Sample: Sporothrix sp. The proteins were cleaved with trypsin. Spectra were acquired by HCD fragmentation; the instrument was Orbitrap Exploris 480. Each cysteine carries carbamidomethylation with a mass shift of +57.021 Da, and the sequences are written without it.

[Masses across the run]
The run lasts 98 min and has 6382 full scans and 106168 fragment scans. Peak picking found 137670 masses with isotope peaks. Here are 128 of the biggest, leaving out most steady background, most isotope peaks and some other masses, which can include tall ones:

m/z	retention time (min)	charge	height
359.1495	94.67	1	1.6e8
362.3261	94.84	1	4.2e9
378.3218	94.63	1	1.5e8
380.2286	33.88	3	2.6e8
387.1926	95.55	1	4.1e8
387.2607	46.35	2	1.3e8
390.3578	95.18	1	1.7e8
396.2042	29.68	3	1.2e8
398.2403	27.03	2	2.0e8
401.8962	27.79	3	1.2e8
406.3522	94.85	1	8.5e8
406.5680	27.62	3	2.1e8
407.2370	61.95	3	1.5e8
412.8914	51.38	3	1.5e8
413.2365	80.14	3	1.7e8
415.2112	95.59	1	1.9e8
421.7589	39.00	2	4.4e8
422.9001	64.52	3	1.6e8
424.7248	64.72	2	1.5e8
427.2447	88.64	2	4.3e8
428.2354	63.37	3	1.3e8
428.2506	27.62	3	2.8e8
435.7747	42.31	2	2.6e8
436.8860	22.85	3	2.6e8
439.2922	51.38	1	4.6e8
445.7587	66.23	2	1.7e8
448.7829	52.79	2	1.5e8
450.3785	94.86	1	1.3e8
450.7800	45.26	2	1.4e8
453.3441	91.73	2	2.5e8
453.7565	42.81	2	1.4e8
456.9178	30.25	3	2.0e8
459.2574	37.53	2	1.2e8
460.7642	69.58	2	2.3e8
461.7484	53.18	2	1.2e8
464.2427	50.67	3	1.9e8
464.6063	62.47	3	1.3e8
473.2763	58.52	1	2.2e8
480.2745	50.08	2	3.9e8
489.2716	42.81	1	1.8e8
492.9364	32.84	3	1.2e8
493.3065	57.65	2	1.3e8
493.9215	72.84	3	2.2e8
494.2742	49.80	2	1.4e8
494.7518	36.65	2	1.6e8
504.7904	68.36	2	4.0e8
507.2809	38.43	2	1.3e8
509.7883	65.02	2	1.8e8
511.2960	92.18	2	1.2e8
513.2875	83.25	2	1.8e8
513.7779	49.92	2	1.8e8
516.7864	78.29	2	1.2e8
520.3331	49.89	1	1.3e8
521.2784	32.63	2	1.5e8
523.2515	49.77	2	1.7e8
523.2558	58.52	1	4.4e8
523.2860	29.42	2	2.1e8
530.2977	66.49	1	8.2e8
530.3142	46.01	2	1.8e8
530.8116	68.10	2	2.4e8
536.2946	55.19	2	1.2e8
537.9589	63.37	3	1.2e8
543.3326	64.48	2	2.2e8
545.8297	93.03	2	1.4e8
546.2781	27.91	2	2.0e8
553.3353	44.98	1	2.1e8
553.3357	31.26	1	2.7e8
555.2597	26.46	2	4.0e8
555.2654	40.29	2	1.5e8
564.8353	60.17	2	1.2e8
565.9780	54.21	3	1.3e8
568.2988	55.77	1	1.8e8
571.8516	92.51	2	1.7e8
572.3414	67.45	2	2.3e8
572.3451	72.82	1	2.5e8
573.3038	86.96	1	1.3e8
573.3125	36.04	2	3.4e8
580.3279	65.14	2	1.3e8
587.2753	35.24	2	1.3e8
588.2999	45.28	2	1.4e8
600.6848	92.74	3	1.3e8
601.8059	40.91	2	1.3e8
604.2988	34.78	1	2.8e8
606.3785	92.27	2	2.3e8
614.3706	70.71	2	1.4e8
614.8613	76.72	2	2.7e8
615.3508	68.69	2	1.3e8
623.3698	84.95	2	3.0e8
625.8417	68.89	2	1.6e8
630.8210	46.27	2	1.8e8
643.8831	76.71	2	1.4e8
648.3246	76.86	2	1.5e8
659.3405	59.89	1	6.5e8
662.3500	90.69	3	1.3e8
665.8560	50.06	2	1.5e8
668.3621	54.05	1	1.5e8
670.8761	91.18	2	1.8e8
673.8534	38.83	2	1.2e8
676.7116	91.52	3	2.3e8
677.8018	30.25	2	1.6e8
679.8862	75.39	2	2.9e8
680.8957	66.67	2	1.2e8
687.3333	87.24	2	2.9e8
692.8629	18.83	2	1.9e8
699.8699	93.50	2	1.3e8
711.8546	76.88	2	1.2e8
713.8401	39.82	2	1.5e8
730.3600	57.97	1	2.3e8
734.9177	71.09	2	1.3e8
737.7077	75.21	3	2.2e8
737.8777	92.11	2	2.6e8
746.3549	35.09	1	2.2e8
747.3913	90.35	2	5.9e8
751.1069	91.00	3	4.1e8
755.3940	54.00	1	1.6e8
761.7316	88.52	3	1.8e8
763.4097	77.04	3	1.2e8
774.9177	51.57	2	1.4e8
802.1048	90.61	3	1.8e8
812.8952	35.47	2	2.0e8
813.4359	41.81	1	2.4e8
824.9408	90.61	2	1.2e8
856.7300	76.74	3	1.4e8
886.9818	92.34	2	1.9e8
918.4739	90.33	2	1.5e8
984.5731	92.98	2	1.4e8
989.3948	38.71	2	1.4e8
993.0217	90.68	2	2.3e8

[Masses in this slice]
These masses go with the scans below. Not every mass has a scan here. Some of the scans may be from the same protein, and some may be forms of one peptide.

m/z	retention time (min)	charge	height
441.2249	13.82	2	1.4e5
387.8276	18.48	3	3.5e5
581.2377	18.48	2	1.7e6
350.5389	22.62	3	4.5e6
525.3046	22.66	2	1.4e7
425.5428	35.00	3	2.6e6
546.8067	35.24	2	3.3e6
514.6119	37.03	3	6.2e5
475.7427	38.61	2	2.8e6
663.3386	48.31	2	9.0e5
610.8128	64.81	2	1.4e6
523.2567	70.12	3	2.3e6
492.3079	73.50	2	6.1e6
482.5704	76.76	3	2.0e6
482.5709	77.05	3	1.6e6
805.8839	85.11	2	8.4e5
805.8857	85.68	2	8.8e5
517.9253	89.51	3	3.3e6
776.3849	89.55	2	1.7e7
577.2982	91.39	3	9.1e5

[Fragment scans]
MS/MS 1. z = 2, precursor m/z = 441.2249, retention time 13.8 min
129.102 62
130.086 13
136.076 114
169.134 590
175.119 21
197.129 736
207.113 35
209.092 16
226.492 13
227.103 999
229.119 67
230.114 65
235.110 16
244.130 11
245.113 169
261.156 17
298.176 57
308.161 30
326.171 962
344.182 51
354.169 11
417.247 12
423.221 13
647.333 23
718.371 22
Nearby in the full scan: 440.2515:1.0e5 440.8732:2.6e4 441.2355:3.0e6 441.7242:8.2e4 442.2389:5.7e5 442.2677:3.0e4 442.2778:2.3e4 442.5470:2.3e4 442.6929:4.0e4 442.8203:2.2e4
Best match: YATEGVNK
P(correct): 0.90
Other possibilities: nothing close
Source protein: Ras GTPase (ypt1, A0ABP0AWS3, Sporothrix eucalyptigena)
Ions assigned:
imm Y: 136.076
y1-H2O: 129.102
a2: 207.113
a3: 308.161
y6: 647.333
y7: 718.371
y2: 261.156
b2: 235.110
y1-NH3: 130.086
y4: 417.247
y2-NH3: 244.130

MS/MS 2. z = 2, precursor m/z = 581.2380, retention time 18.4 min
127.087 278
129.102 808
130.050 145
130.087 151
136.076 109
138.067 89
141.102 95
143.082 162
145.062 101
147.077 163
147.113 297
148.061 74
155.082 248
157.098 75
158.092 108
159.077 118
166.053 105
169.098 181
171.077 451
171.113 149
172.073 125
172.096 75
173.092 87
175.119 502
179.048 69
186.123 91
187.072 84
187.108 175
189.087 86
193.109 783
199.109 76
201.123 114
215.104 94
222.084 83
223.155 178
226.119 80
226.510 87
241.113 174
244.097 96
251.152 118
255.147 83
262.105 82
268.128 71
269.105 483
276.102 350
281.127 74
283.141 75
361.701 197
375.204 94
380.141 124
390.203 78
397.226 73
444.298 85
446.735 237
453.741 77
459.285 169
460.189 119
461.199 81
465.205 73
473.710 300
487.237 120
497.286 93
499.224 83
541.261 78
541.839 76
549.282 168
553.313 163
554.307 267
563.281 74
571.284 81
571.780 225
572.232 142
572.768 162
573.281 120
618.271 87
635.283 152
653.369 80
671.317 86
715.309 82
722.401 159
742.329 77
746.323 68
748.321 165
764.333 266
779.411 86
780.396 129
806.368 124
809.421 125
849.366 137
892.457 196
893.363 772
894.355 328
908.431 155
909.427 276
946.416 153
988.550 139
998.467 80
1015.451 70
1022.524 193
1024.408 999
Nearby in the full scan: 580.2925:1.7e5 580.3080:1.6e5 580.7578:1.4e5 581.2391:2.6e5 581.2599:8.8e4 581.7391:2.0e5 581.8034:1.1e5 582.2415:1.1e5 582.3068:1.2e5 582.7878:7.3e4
Best match: HMEEMEAER
P(correct): 0.99
Other possibilities: nothing close
Source protein: Mannan polymerase II complex anp1 subunit (ANP1, A0ABP0AVJ0, Sporothrix eucalyptigena)
Ions assigned:
y8: 1024.408
y7: 893.363
y1: 175.119
b2: 269.105
y6: 764.333
a2: 241.113
y5: 635.283
prec-H2O²⁺: 572.232
b3-H2O: 380.141
y1-NH3: 158.092
y3: 375.204
y6-H2O: 746.323

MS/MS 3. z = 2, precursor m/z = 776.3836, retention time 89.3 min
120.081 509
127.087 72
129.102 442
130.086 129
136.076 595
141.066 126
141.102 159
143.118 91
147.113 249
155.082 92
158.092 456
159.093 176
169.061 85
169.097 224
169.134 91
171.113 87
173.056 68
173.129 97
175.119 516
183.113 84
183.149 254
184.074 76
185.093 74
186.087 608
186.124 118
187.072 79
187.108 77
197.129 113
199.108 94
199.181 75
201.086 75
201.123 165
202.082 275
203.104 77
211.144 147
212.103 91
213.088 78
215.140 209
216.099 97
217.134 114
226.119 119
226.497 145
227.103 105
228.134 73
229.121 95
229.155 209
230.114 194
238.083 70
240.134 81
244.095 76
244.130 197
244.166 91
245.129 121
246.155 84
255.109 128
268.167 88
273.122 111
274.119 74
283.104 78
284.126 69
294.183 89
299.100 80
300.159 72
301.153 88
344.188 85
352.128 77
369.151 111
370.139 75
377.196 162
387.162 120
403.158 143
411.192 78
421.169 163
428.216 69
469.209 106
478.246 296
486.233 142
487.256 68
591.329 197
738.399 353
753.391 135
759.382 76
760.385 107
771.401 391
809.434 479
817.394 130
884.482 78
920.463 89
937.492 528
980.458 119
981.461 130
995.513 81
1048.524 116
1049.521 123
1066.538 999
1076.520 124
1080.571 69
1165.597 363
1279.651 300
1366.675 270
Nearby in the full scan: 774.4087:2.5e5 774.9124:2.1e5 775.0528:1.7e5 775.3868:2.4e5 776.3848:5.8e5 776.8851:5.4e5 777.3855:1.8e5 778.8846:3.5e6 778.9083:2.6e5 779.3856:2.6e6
Best match: NASNVEQAFLTMAR
P(correct): 0.99
Other possibilities: nothing close
Source protein: Ras GTPase (ypt1, A0ABP0AWS3, Sporothrix eucalyptigena)
Ions assigned:
y9: 1066.538
b2: 186.087
y8: 937.492
y1: 175.119
imm F: 120.081
y7: 809.434
a2: 158.092
y10: 1165.597
y6: 738.399
y11: 1279.651
y4: 478.246
int. SN: 202.082
y12: 1366.675
int. LT: 215.140
y5: 591.329
y3: 377.196
b5: 486.233
b3-H2O: 255.109
y9-NH3: 1049.521
a3: 245.129
b4: 387.162
y9-H2O: 1048.524
int. LT-H2O: 197.129
b3: 273.122
b4-H2O: 369.151
b5-NH3: 469.209
y8-NH3: 920.463
int. SNV: 301.153
b2-NH3: 169.061
y2: 246.155
int. SN-H2O: 184.074
b4-NH3: 370.139
int. VEQA: 428.216

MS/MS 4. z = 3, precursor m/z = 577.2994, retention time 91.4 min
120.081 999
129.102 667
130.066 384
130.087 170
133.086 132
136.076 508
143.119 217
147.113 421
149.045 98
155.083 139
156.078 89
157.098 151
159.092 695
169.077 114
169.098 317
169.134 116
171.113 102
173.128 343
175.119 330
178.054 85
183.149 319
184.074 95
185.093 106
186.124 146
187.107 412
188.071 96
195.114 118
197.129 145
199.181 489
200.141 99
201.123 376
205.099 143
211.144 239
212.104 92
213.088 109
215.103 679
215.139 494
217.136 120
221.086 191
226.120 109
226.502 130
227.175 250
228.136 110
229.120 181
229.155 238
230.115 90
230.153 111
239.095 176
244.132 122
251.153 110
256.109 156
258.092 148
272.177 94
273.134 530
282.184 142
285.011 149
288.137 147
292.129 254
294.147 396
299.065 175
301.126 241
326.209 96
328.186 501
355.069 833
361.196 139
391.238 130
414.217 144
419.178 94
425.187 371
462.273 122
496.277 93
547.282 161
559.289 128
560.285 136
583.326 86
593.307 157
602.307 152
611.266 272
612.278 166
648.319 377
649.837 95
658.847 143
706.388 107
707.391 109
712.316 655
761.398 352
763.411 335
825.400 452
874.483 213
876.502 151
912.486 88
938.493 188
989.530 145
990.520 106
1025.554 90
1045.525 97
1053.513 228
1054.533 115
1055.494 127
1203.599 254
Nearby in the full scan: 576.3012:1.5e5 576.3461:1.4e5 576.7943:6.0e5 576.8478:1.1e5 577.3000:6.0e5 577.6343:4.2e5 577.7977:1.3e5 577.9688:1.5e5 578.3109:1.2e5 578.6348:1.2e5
Best match: NWLLSASLRPYHSW
P(correct): 0.60
Other possibilities: nothing close
Source protein: Mannan polymerase II complex anp1 subunit (ANP1, A0ABP0AVJ0, Sporothrix eucalyptigena), if the peptide is right
Ions assigned:
imm W: 159.092
y3²⁺: 215.103
a2: 273.134
imm Y: 136.076
b13²⁺: 763.411
y10: 1203.599
y2: 292.129
b2: 301.126
y10-H2O²⁺: 593.307
y10²⁺: 602.307
b3: 414.217
y11²⁺: 658.847
y1: 205.099
y12-H2O²⁺: 706.388
y8: 1045.525
y11-H2O²⁺: 649.837

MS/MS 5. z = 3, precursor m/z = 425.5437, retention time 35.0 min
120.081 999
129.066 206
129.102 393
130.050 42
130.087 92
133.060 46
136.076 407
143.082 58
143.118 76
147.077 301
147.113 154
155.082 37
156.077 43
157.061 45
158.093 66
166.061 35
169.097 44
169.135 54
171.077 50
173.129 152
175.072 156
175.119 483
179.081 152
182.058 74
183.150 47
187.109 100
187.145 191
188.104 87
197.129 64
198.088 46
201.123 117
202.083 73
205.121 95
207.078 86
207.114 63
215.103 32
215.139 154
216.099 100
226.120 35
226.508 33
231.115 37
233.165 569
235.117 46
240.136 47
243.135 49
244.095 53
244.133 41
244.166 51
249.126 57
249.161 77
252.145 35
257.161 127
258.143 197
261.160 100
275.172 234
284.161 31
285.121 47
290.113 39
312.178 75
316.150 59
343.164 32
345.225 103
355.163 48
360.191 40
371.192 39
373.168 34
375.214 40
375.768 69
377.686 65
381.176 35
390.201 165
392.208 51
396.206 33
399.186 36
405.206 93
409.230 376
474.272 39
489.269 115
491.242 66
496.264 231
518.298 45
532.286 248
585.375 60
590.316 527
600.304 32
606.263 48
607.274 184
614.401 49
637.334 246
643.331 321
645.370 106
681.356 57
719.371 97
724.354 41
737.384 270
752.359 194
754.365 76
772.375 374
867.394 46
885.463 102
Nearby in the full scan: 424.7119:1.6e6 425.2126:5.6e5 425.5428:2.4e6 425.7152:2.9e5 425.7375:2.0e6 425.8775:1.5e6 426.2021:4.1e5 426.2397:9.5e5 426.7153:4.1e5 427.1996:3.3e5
Best match: SSNTLEFSPHR
P(correct): 0.99
Other possibilities: nothing close
Source protein: Mannan polymerase II complex anp1 subunit (ANP1, A0ABP0AVJ0, Sporothrix eucalyptigena)
Ions assigned:
imm F: 120.081
y1: 175.119
y3: 409.230
y6: 772.375
y5: 643.331
a2: 147.077
y4: 496.264
int. LEF: 390.201
b2: 175.072
y7: 885.463
y3²⁺: 205.121
y6-H2O: 754.365
y2: 312.178
y1-NH3: 158.093
y6-H2O²⁺: 377.686
y3-NH3: 392.208
b2-H2O: 157.061

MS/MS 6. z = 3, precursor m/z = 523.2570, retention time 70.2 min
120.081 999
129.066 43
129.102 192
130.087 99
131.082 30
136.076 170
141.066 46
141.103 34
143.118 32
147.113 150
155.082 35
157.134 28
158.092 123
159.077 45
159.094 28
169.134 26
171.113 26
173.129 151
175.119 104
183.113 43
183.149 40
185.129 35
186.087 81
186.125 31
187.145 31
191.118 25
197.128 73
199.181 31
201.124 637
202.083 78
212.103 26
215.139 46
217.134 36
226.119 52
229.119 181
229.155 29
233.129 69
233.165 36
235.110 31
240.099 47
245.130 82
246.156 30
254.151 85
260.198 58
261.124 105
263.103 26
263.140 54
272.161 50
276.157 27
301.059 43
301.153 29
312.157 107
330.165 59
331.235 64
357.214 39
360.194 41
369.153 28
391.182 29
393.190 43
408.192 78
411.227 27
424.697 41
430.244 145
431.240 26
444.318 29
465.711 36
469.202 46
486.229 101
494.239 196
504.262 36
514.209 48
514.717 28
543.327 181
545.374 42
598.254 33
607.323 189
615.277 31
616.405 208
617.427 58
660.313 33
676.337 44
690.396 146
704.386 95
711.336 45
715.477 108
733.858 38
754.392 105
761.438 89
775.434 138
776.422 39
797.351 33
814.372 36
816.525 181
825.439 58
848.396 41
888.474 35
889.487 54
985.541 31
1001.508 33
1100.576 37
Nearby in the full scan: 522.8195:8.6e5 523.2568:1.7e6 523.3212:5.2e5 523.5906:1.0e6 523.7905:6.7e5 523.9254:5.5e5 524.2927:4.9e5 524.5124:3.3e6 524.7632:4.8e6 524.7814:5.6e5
Relative to scan 3, this peptide measures about 16.00 Da heavier. The peaks in common include scan 3's b2, b5, y1 and y2. Shifted by that mass: that scan's y3 to 393.190, y4 to 494.239, y5 to 607.323, y6 to 754.392, y7 to 825.439.
Best match: NASNVEQAFLTM[+15.9949]AR
P(correct): 0.99
Other possibilities: nothing close
Source protein: Ras GTPase (ypt1, A0ABP0AWS3, Sporothrix eucalyptigena)
Ions assigned:
imm F: 120.081
y4: 494.239
y5: 607.323
y5-CH4SO: 543.327
y6-CH4SO: 690.396
y4-CH4SO: 430.244
a2: 158.092
y6: 754.392
y1: 175.119
b5: 486.229
b2: 186.087
y7: 825.439
y8-CH4SO: 889.487
b5-NH3: 469.202
y3: 393.190
b8: 814.372
b8-NH3: 797.351
b6-NH3: 598.254
b6: 615.277
y2: 246.156
int. SNV: 301.153
b4-H2O: 369.153
a2 isotope: 159.094

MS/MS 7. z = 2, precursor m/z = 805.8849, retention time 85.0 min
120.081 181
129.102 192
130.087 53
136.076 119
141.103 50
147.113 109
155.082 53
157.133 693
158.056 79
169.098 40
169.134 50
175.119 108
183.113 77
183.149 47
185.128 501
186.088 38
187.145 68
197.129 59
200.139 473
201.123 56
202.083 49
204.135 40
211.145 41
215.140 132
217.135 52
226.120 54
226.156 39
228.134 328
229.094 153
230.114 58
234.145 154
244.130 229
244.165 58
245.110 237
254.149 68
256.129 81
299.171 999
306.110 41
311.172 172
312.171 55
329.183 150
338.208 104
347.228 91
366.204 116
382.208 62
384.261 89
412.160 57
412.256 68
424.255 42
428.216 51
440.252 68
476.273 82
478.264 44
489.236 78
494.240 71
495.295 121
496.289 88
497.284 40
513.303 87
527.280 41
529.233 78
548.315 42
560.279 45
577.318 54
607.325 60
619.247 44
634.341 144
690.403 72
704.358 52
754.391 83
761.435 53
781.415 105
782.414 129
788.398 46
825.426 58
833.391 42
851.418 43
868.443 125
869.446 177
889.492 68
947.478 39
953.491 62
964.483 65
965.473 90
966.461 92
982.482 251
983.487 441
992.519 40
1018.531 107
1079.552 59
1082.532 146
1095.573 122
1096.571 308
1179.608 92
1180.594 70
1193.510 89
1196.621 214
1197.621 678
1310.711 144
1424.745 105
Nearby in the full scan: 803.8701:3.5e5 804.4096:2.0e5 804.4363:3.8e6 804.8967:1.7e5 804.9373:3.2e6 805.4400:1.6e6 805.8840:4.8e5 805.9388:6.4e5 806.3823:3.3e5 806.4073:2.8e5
Best match: [+43.0058]-NASNVEQAFLTM[+15.9949]AR
P(correct): 0.40
Other possibilities: nothing close
Source protein: Ras GTPase (ypt1, A0ABP0AWS3, Sporothrix eucalyptigena), if the peptide is right
Ions assigned:
imm F: 120.081
b2: 229.094
y9: 1082.532
y1: 175.119
y9-CH4SO: 1018.531
y6: 754.391
b1: 158.056
b5: 529.233
y4: 494.240
y8-CH4SO: 889.492
y8: 953.491
y5: 607.325
y7: 825.426
b4-H2O: 412.160
y7-CH4SO: 761.435

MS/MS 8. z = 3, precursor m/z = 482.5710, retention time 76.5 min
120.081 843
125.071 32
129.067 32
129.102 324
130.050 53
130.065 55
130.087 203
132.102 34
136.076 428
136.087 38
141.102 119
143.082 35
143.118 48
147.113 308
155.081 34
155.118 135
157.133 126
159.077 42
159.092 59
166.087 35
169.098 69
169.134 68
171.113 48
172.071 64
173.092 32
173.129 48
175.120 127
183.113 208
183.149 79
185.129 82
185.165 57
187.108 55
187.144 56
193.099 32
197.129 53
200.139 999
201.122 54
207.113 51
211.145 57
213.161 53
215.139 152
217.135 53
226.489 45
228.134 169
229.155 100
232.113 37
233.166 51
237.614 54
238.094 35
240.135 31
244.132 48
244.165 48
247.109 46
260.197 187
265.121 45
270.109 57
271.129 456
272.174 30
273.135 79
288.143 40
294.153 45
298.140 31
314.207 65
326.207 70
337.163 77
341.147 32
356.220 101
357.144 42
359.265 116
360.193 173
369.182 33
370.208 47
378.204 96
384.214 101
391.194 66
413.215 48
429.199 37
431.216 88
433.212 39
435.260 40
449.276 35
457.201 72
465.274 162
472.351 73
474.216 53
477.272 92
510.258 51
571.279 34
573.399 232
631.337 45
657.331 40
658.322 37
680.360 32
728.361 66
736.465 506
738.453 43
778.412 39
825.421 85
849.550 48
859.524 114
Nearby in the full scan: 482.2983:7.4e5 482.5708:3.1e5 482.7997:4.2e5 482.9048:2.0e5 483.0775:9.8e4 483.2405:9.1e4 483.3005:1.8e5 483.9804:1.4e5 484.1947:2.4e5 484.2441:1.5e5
Best match: [+43.0058]-HGVHFPAFSFEK
P(correct): 0.60
Other possibilities: nothing close
Source protein: Mannan polymerase II complex anp1 subunit (ANP1, A0ABP0AVJ0, Sporothrix eucalyptigena), if the peptide is right
Ions assigned:
imm F: 120.081
y1-H2O: 129.102
y1: 147.113
y1-NH3: 130.087
y7: 825.421
b3: 337.163
y6: 728.361
b4²⁺: 237.614
b4: 474.216
y4: 510.258
y7²⁺: 413.215
y5: 657.331
b2: 238.094

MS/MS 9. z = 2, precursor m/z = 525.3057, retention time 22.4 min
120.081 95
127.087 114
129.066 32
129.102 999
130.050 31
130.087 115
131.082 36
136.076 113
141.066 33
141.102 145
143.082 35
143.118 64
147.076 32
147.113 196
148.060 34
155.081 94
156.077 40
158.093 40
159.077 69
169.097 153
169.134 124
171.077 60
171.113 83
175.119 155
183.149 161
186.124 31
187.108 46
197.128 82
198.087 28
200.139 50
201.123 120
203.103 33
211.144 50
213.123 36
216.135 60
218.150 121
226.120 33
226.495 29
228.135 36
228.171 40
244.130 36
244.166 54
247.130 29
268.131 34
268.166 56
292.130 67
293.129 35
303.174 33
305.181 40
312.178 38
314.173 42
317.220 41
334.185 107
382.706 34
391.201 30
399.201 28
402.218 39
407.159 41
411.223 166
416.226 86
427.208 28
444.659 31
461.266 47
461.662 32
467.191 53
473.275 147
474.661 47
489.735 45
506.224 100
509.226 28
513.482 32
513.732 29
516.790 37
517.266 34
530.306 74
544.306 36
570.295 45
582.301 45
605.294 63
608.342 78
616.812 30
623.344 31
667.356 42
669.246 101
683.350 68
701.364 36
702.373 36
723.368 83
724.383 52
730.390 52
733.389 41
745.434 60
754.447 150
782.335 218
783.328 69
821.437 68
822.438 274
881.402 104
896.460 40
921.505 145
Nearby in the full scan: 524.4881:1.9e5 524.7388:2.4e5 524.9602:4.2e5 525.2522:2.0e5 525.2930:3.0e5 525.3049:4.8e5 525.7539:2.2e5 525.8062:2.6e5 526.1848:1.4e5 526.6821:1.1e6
Best match: KVVDYQVAK
P(correct): 0.99
Other possibilities: nothing close
Source protein: Ras GTPase (ypt1, A0ABP0AWS3, Sporothrix eucalyptigena)
Ions assigned:
y1-H2O: 129.102
y7: 822.438
y1: 147.113
y8: 921.505
y2: 218.150
y2-NH3: 201.123
y1-NH3: 130.087
imm Y: 136.076
y6: 723.368
y5: 608.342
b2-NH3: 211.144
y2-H2O: 200.139
y3: 317.220
b6: 733.389
b2: 228.171
prec-NH3²⁺: 516.790
b4-NH3²⁺: 213.123

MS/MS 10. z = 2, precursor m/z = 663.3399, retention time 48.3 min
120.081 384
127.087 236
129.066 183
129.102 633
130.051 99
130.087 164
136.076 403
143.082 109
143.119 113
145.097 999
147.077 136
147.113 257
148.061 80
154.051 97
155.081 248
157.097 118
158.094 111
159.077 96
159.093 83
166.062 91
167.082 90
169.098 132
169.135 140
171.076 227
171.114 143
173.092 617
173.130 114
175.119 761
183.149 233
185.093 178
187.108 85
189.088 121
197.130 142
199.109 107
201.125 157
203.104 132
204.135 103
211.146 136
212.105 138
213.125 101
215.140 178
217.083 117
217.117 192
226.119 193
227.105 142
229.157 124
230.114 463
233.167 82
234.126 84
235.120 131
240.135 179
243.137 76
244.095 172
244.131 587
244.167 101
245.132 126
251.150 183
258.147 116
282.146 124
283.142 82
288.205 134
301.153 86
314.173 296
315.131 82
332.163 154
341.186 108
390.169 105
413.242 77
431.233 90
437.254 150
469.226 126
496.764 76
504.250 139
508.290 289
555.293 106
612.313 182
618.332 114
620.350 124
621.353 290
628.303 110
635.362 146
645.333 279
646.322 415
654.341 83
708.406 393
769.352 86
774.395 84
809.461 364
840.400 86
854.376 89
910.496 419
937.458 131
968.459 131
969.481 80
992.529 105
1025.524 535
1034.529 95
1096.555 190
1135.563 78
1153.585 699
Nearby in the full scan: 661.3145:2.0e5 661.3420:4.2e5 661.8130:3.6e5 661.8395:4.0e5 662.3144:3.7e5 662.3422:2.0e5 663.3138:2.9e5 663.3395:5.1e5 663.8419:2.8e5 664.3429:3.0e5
Best match: TAGADTTSLGYIR
P(correct): 0.99
Other possibilities: nothing close
Source protein: a variant or close relative of Vesicle trafficking between the ER and Golgi (SLY1, A0ABP0CWD1, Sporothrix eucalyptigena)
Ions assigned:
a2: 145.097
y1: 175.119
y11: 1153.585
b2: 173.092
y9: 1025.524
b3: 230.114
y8: 910.496
imm Y: 136.076
y6: 708.406
y7: 809.461
y4: 508.290
b2-H2O: 155.081
y10: 1096.555
int. SLG-H2O: 240.135
int. GAD: 244.095
b3-H2O: 212.105
y2: 288.205
int. SLG: 258.147
y1-NH3: 158.094
b4: 301.153
prec-H2O²⁺: 654.341
int. AGAD: 315.131
b4-H2O: 283.142
y11-H2O: 1135.563

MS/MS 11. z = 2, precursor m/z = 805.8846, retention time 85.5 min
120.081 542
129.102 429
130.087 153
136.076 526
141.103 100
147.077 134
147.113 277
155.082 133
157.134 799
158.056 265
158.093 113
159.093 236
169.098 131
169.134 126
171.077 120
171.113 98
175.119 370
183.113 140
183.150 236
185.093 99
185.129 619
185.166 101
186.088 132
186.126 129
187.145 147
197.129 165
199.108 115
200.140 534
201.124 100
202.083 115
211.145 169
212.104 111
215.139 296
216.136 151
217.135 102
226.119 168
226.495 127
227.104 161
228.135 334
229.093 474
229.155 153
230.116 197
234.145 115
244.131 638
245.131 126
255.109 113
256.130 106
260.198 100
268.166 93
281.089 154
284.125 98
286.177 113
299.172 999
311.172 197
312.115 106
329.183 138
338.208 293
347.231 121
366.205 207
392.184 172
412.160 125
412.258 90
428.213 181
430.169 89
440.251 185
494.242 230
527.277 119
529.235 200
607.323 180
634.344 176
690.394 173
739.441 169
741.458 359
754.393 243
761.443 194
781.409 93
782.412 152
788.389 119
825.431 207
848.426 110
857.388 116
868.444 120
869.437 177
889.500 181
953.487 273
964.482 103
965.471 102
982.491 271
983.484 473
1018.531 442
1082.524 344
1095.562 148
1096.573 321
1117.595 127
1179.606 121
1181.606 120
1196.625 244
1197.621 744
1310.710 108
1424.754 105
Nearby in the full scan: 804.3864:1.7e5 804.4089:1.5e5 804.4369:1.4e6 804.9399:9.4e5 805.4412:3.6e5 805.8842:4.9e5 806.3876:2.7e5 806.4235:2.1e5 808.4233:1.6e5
Relative to scan 6, the neutral mass is about 43.01 Da heavier. The peaks in common include scan 6's y1, y4, y5, y6 and y7. Moved by the same mass: that scan's b2 to 229.093, b5 to 529.235.
Best match: [+43.0058]-NASNVEQAFLTM[+15.9949]AR
P(correct): 0.90
Other possibilities: nothing close
Source protein: Ras GTPase (ypt1, A0ABP0AWS3, Sporothrix eucalyptigena)
Ions assigned:
imm F: 120.081
b2: 229.093
y9-CH4SO: 1018.531
y1: 175.119
y9: 1082.524
y8: 953.487
b1: 158.056
y6: 754.393
y4: 494.242
y7: 825.431
b5: 529.235
y5: 607.323
y6-CH4SO: 690.394
y10-CH4SO: 1117.595
b4-H2O: 412.160
y10: 1181.606
y1-NH3: 158.093
b4: 430.169

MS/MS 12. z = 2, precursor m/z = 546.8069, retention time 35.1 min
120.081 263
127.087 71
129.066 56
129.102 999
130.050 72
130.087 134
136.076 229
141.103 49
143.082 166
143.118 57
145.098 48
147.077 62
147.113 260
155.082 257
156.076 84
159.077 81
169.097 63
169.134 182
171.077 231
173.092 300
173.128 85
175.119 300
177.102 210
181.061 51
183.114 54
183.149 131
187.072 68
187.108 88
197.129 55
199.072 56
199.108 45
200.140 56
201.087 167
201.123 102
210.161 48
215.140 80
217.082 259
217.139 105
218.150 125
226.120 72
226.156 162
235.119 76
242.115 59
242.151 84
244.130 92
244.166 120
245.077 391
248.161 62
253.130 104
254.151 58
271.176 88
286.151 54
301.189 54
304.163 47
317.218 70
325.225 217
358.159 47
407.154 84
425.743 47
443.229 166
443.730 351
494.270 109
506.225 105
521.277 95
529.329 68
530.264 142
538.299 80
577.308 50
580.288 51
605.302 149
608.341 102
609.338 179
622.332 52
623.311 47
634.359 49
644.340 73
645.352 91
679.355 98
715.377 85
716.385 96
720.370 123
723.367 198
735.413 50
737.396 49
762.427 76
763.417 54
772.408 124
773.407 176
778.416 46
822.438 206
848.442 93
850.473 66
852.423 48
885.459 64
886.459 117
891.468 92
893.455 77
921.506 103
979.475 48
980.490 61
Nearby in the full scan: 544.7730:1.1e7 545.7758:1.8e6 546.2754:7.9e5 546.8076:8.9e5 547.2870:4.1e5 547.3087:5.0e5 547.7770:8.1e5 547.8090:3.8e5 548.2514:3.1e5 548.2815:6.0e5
Best match: [+43.0058]-KVVDYQVAK
P(correct): 0.35
Other possibilities: K[+43.0058]VVDYQVAK - 0.05
Source protein: Ras GTPase (ypt1, A0ABP0AWS3, Sporothrix eucalyptigena), if the peptide is right
Ions assigned, assuming the first:
y1-H2O: 129.102
y1: 147.113
imm Y: 136.076
y7: 822.438
y6: 723.367
y1-NH3: 130.087
y2: 218.150
y8: 921.506
y2-NH3: 201.123
y5: 608.341
b2: 271.176
y3: 317.218
b2-NH3: 254.151
y2-H2O: 200.140

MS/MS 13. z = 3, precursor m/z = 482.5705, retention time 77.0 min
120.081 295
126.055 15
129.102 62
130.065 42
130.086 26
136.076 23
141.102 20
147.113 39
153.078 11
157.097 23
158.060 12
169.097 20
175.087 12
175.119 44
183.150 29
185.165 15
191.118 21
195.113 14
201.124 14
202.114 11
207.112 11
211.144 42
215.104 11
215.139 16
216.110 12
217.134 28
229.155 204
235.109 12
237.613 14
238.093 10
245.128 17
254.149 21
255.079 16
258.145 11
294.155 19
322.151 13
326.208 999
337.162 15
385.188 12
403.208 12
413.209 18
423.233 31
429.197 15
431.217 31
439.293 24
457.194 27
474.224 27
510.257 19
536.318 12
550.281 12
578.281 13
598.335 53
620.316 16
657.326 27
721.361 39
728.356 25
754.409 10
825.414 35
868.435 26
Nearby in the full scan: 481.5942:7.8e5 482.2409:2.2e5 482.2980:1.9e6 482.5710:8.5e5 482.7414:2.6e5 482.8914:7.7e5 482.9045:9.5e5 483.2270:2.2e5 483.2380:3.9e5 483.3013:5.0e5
Best match: [+43.0058]-HGVHFPAFSFEK
P(correct): 0.65
Other possibilities: nothing close
Source protein: Mannan polymerase II complex anp1 subunit (ANP1, A0ABP0AVJ0, Sporothrix eucalyptigena), if the peptide is right
Ions assigned:
imm F: 120.081
y1-H2O: 129.102
y1: 147.113
y7: 825.414
y5: 657.326
b4: 474.224
y1-NH3: 130.086
y6: 728.356
y4: 510.257
int. GVH: 294.155
y7²⁺: 413.209
b3: 337.162
b4²⁺: 237.613
y2-H2O: 258.145
a1: 153.078
b2: 238.093

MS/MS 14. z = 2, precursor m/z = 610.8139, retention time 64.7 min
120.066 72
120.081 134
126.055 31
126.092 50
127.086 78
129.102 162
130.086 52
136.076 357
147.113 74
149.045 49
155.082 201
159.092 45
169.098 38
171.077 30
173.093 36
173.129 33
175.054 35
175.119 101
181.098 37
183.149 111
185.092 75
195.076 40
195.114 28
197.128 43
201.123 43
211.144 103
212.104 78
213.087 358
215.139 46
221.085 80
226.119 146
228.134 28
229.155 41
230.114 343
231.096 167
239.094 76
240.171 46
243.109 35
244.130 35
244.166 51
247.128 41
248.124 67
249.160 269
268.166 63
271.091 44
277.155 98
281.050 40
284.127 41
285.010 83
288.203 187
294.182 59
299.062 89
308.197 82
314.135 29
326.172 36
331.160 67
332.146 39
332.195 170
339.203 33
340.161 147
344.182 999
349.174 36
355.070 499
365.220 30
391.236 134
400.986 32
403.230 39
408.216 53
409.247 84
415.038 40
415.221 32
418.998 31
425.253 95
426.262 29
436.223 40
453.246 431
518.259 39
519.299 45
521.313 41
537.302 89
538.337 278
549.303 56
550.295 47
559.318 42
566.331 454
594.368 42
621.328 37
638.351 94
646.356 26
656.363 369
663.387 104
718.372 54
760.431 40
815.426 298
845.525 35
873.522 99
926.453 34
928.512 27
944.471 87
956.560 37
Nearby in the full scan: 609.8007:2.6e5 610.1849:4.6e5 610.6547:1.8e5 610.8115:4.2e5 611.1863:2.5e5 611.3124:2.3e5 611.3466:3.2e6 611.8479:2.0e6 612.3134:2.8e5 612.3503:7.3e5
Best match: LYEPSLDDIR
P(correct): 0.85
Other possibilities: nothing close
Source protein: Mannan polymerase II complex anp1 subunit (ANP1, A0ABP0AVJ0, Sporothrix eucalyptigena)
Ions assigned:
imm Y: 136.076
y7: 815.426
a2: 249.160
y2: 288.203
y1: 175.119
b2: 277.155
y8: 944.471
y6: 718.372
y7²⁺: 408.216
y3: 403.230
y4: 518.259
y8-H2O: 926.453

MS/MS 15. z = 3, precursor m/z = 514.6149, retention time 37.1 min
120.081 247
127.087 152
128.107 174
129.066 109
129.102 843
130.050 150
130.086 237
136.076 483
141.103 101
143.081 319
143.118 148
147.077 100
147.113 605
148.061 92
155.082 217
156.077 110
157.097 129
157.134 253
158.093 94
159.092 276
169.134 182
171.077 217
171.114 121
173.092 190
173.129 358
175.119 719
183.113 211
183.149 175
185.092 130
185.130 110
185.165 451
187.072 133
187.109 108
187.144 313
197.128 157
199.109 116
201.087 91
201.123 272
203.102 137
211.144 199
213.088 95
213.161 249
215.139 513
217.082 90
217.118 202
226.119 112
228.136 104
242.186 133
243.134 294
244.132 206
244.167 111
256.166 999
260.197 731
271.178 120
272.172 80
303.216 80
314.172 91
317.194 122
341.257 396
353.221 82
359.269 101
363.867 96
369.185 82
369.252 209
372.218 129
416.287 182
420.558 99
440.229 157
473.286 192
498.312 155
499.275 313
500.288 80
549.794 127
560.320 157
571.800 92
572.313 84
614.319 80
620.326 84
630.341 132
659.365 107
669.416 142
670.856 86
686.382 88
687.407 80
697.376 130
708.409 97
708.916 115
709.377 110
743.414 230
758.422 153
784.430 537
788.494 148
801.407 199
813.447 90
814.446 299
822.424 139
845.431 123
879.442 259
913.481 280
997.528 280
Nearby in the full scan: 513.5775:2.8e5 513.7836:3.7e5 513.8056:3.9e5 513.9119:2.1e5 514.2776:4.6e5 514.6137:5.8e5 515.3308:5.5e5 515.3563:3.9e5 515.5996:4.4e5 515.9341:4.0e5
Best match: VTIETPVDEKNPAK via the M+1 peak
P(correct): 0.90
Other possibilities: nothing close
Source protein: Vesicle trafficking between the ER and Golgi (SLY1, A0ABP0CWD1, Sporothrix eucalyptigena)
Ions assigned:
y1-H2O: 129.102
y1: 147.113
a2: 173.129
y9²⁺: 499.275
y9: 997.528
b2: 201.123
y1-NH3: 130.086
b2-H2O: 183.113
y7: 801.407
y10²⁺: 549.794
y6: 686.382
y12²⁺: 670.856
y11²⁺: 614.319

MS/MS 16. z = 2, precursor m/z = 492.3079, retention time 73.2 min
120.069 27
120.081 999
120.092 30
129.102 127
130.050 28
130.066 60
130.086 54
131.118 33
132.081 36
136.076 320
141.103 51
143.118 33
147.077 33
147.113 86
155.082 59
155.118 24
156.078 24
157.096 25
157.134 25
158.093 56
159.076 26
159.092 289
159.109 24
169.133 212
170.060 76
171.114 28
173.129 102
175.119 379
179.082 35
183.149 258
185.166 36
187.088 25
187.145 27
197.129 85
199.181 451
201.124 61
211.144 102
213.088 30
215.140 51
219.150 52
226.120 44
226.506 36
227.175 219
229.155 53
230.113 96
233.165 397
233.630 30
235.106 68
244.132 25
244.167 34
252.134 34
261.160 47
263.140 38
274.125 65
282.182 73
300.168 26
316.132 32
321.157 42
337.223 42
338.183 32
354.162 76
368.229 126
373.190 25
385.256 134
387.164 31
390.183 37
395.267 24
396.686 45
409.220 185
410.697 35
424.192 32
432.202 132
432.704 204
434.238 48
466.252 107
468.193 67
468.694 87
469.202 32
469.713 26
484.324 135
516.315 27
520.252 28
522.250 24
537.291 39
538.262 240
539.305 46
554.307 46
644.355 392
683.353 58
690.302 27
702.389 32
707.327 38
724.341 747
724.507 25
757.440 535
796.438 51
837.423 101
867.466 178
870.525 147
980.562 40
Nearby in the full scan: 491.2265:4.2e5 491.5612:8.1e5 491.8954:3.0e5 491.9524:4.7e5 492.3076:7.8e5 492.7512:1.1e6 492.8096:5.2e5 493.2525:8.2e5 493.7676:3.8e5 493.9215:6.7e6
Best match: ILLCVPLR
P(correct): 0.99
Other possibilities: nothing close
Source protein: Mannan polymerase II complex anp1 subunit (ANP1, A0ABP0AVJ0, Sporothrix eucalyptigena)
Ions assigned:
y6: 757.440
a2: 199.181
y5: 644.355
y1: 175.119
b2: 227.175
y7: 870.525
y4: 484.324
y3: 385.256
y3-NH3: 368.229
y1-NH3: 158.093
int. LCV: 373.190

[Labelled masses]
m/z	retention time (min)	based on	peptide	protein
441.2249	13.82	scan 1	YATEGVNK	ypt1
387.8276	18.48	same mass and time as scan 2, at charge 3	HMEEMEAER	ANP1
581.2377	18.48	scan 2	HMEEMEAER	ANP1
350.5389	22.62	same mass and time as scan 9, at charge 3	KVVDYQVAK	ypt1
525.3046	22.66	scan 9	KVVDYQVAK	ypt1
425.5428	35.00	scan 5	SSNTLEFSPHR	ANP1
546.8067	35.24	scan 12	[+43.0058]-KVVDYQVAK (only a guess)	ypt1, if the peptide is right
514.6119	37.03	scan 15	VTIETPVDEKNPAK via the M+1 peak	SLY1
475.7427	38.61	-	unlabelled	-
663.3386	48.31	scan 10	TAGADTTSLGYIR	a variant or close relative of SLY1
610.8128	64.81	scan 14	LYEPSLDDIR	ANP1
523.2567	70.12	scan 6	NASNVEQAFLTM[+15.9949]AR	ypt1
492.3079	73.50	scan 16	ILLCVPLR	ANP1
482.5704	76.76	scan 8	[+43.0058]-HGVHFPAFSFEK (uncertain)	ANP1, if the peptide is right
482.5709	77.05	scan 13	[+43.0058]-HGVHFPAFSFEK (uncertain)	ANP1, if the peptide is right
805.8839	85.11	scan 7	[+43.0058]-NASNVEQAFLTM[+15.9949]AR (only a guess)	ypt1, if the peptide is right
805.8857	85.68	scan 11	[+43.0058]-NASNVEQAFLTM[+15.9949]AR	ypt1
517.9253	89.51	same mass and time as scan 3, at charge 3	NASNVEQAFLTMAR	ypt1
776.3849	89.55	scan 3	NASNVEQAFLTMAR	ypt1
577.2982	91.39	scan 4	NWLLSASLRPYHSW (uncertain)	ANP1, if the peptide is right

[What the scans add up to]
- Scans 1, 3, 6, 9 and 11: 3 peptides of Ras GTPase (ypt1, A0ABP0AWS3, Sporothrix eucalyptigena). These scans cover residues 109-116, 129-137 and 154-167 of its 202 residues. Scans 7 and 12 may belong here too.
- Scans 2, 5, 14 and 16: 4 peptides of Mannan polymerase II complex anp1 subunit (ANP1, A0ABP0AVJ0, Sporothrix eucalyptigena). These scans cover residues 31-41, 121-128 and 393-411 of its 588 residues. Scans 4, 8 and 13 may belong here too.
- Scans 10 and 15: 2 peptides of Vesicle trafficking between the ER and Golgi (SLY1, A0ABP0CWD1, Sporothrix eucalyptigena) or of its close relatives.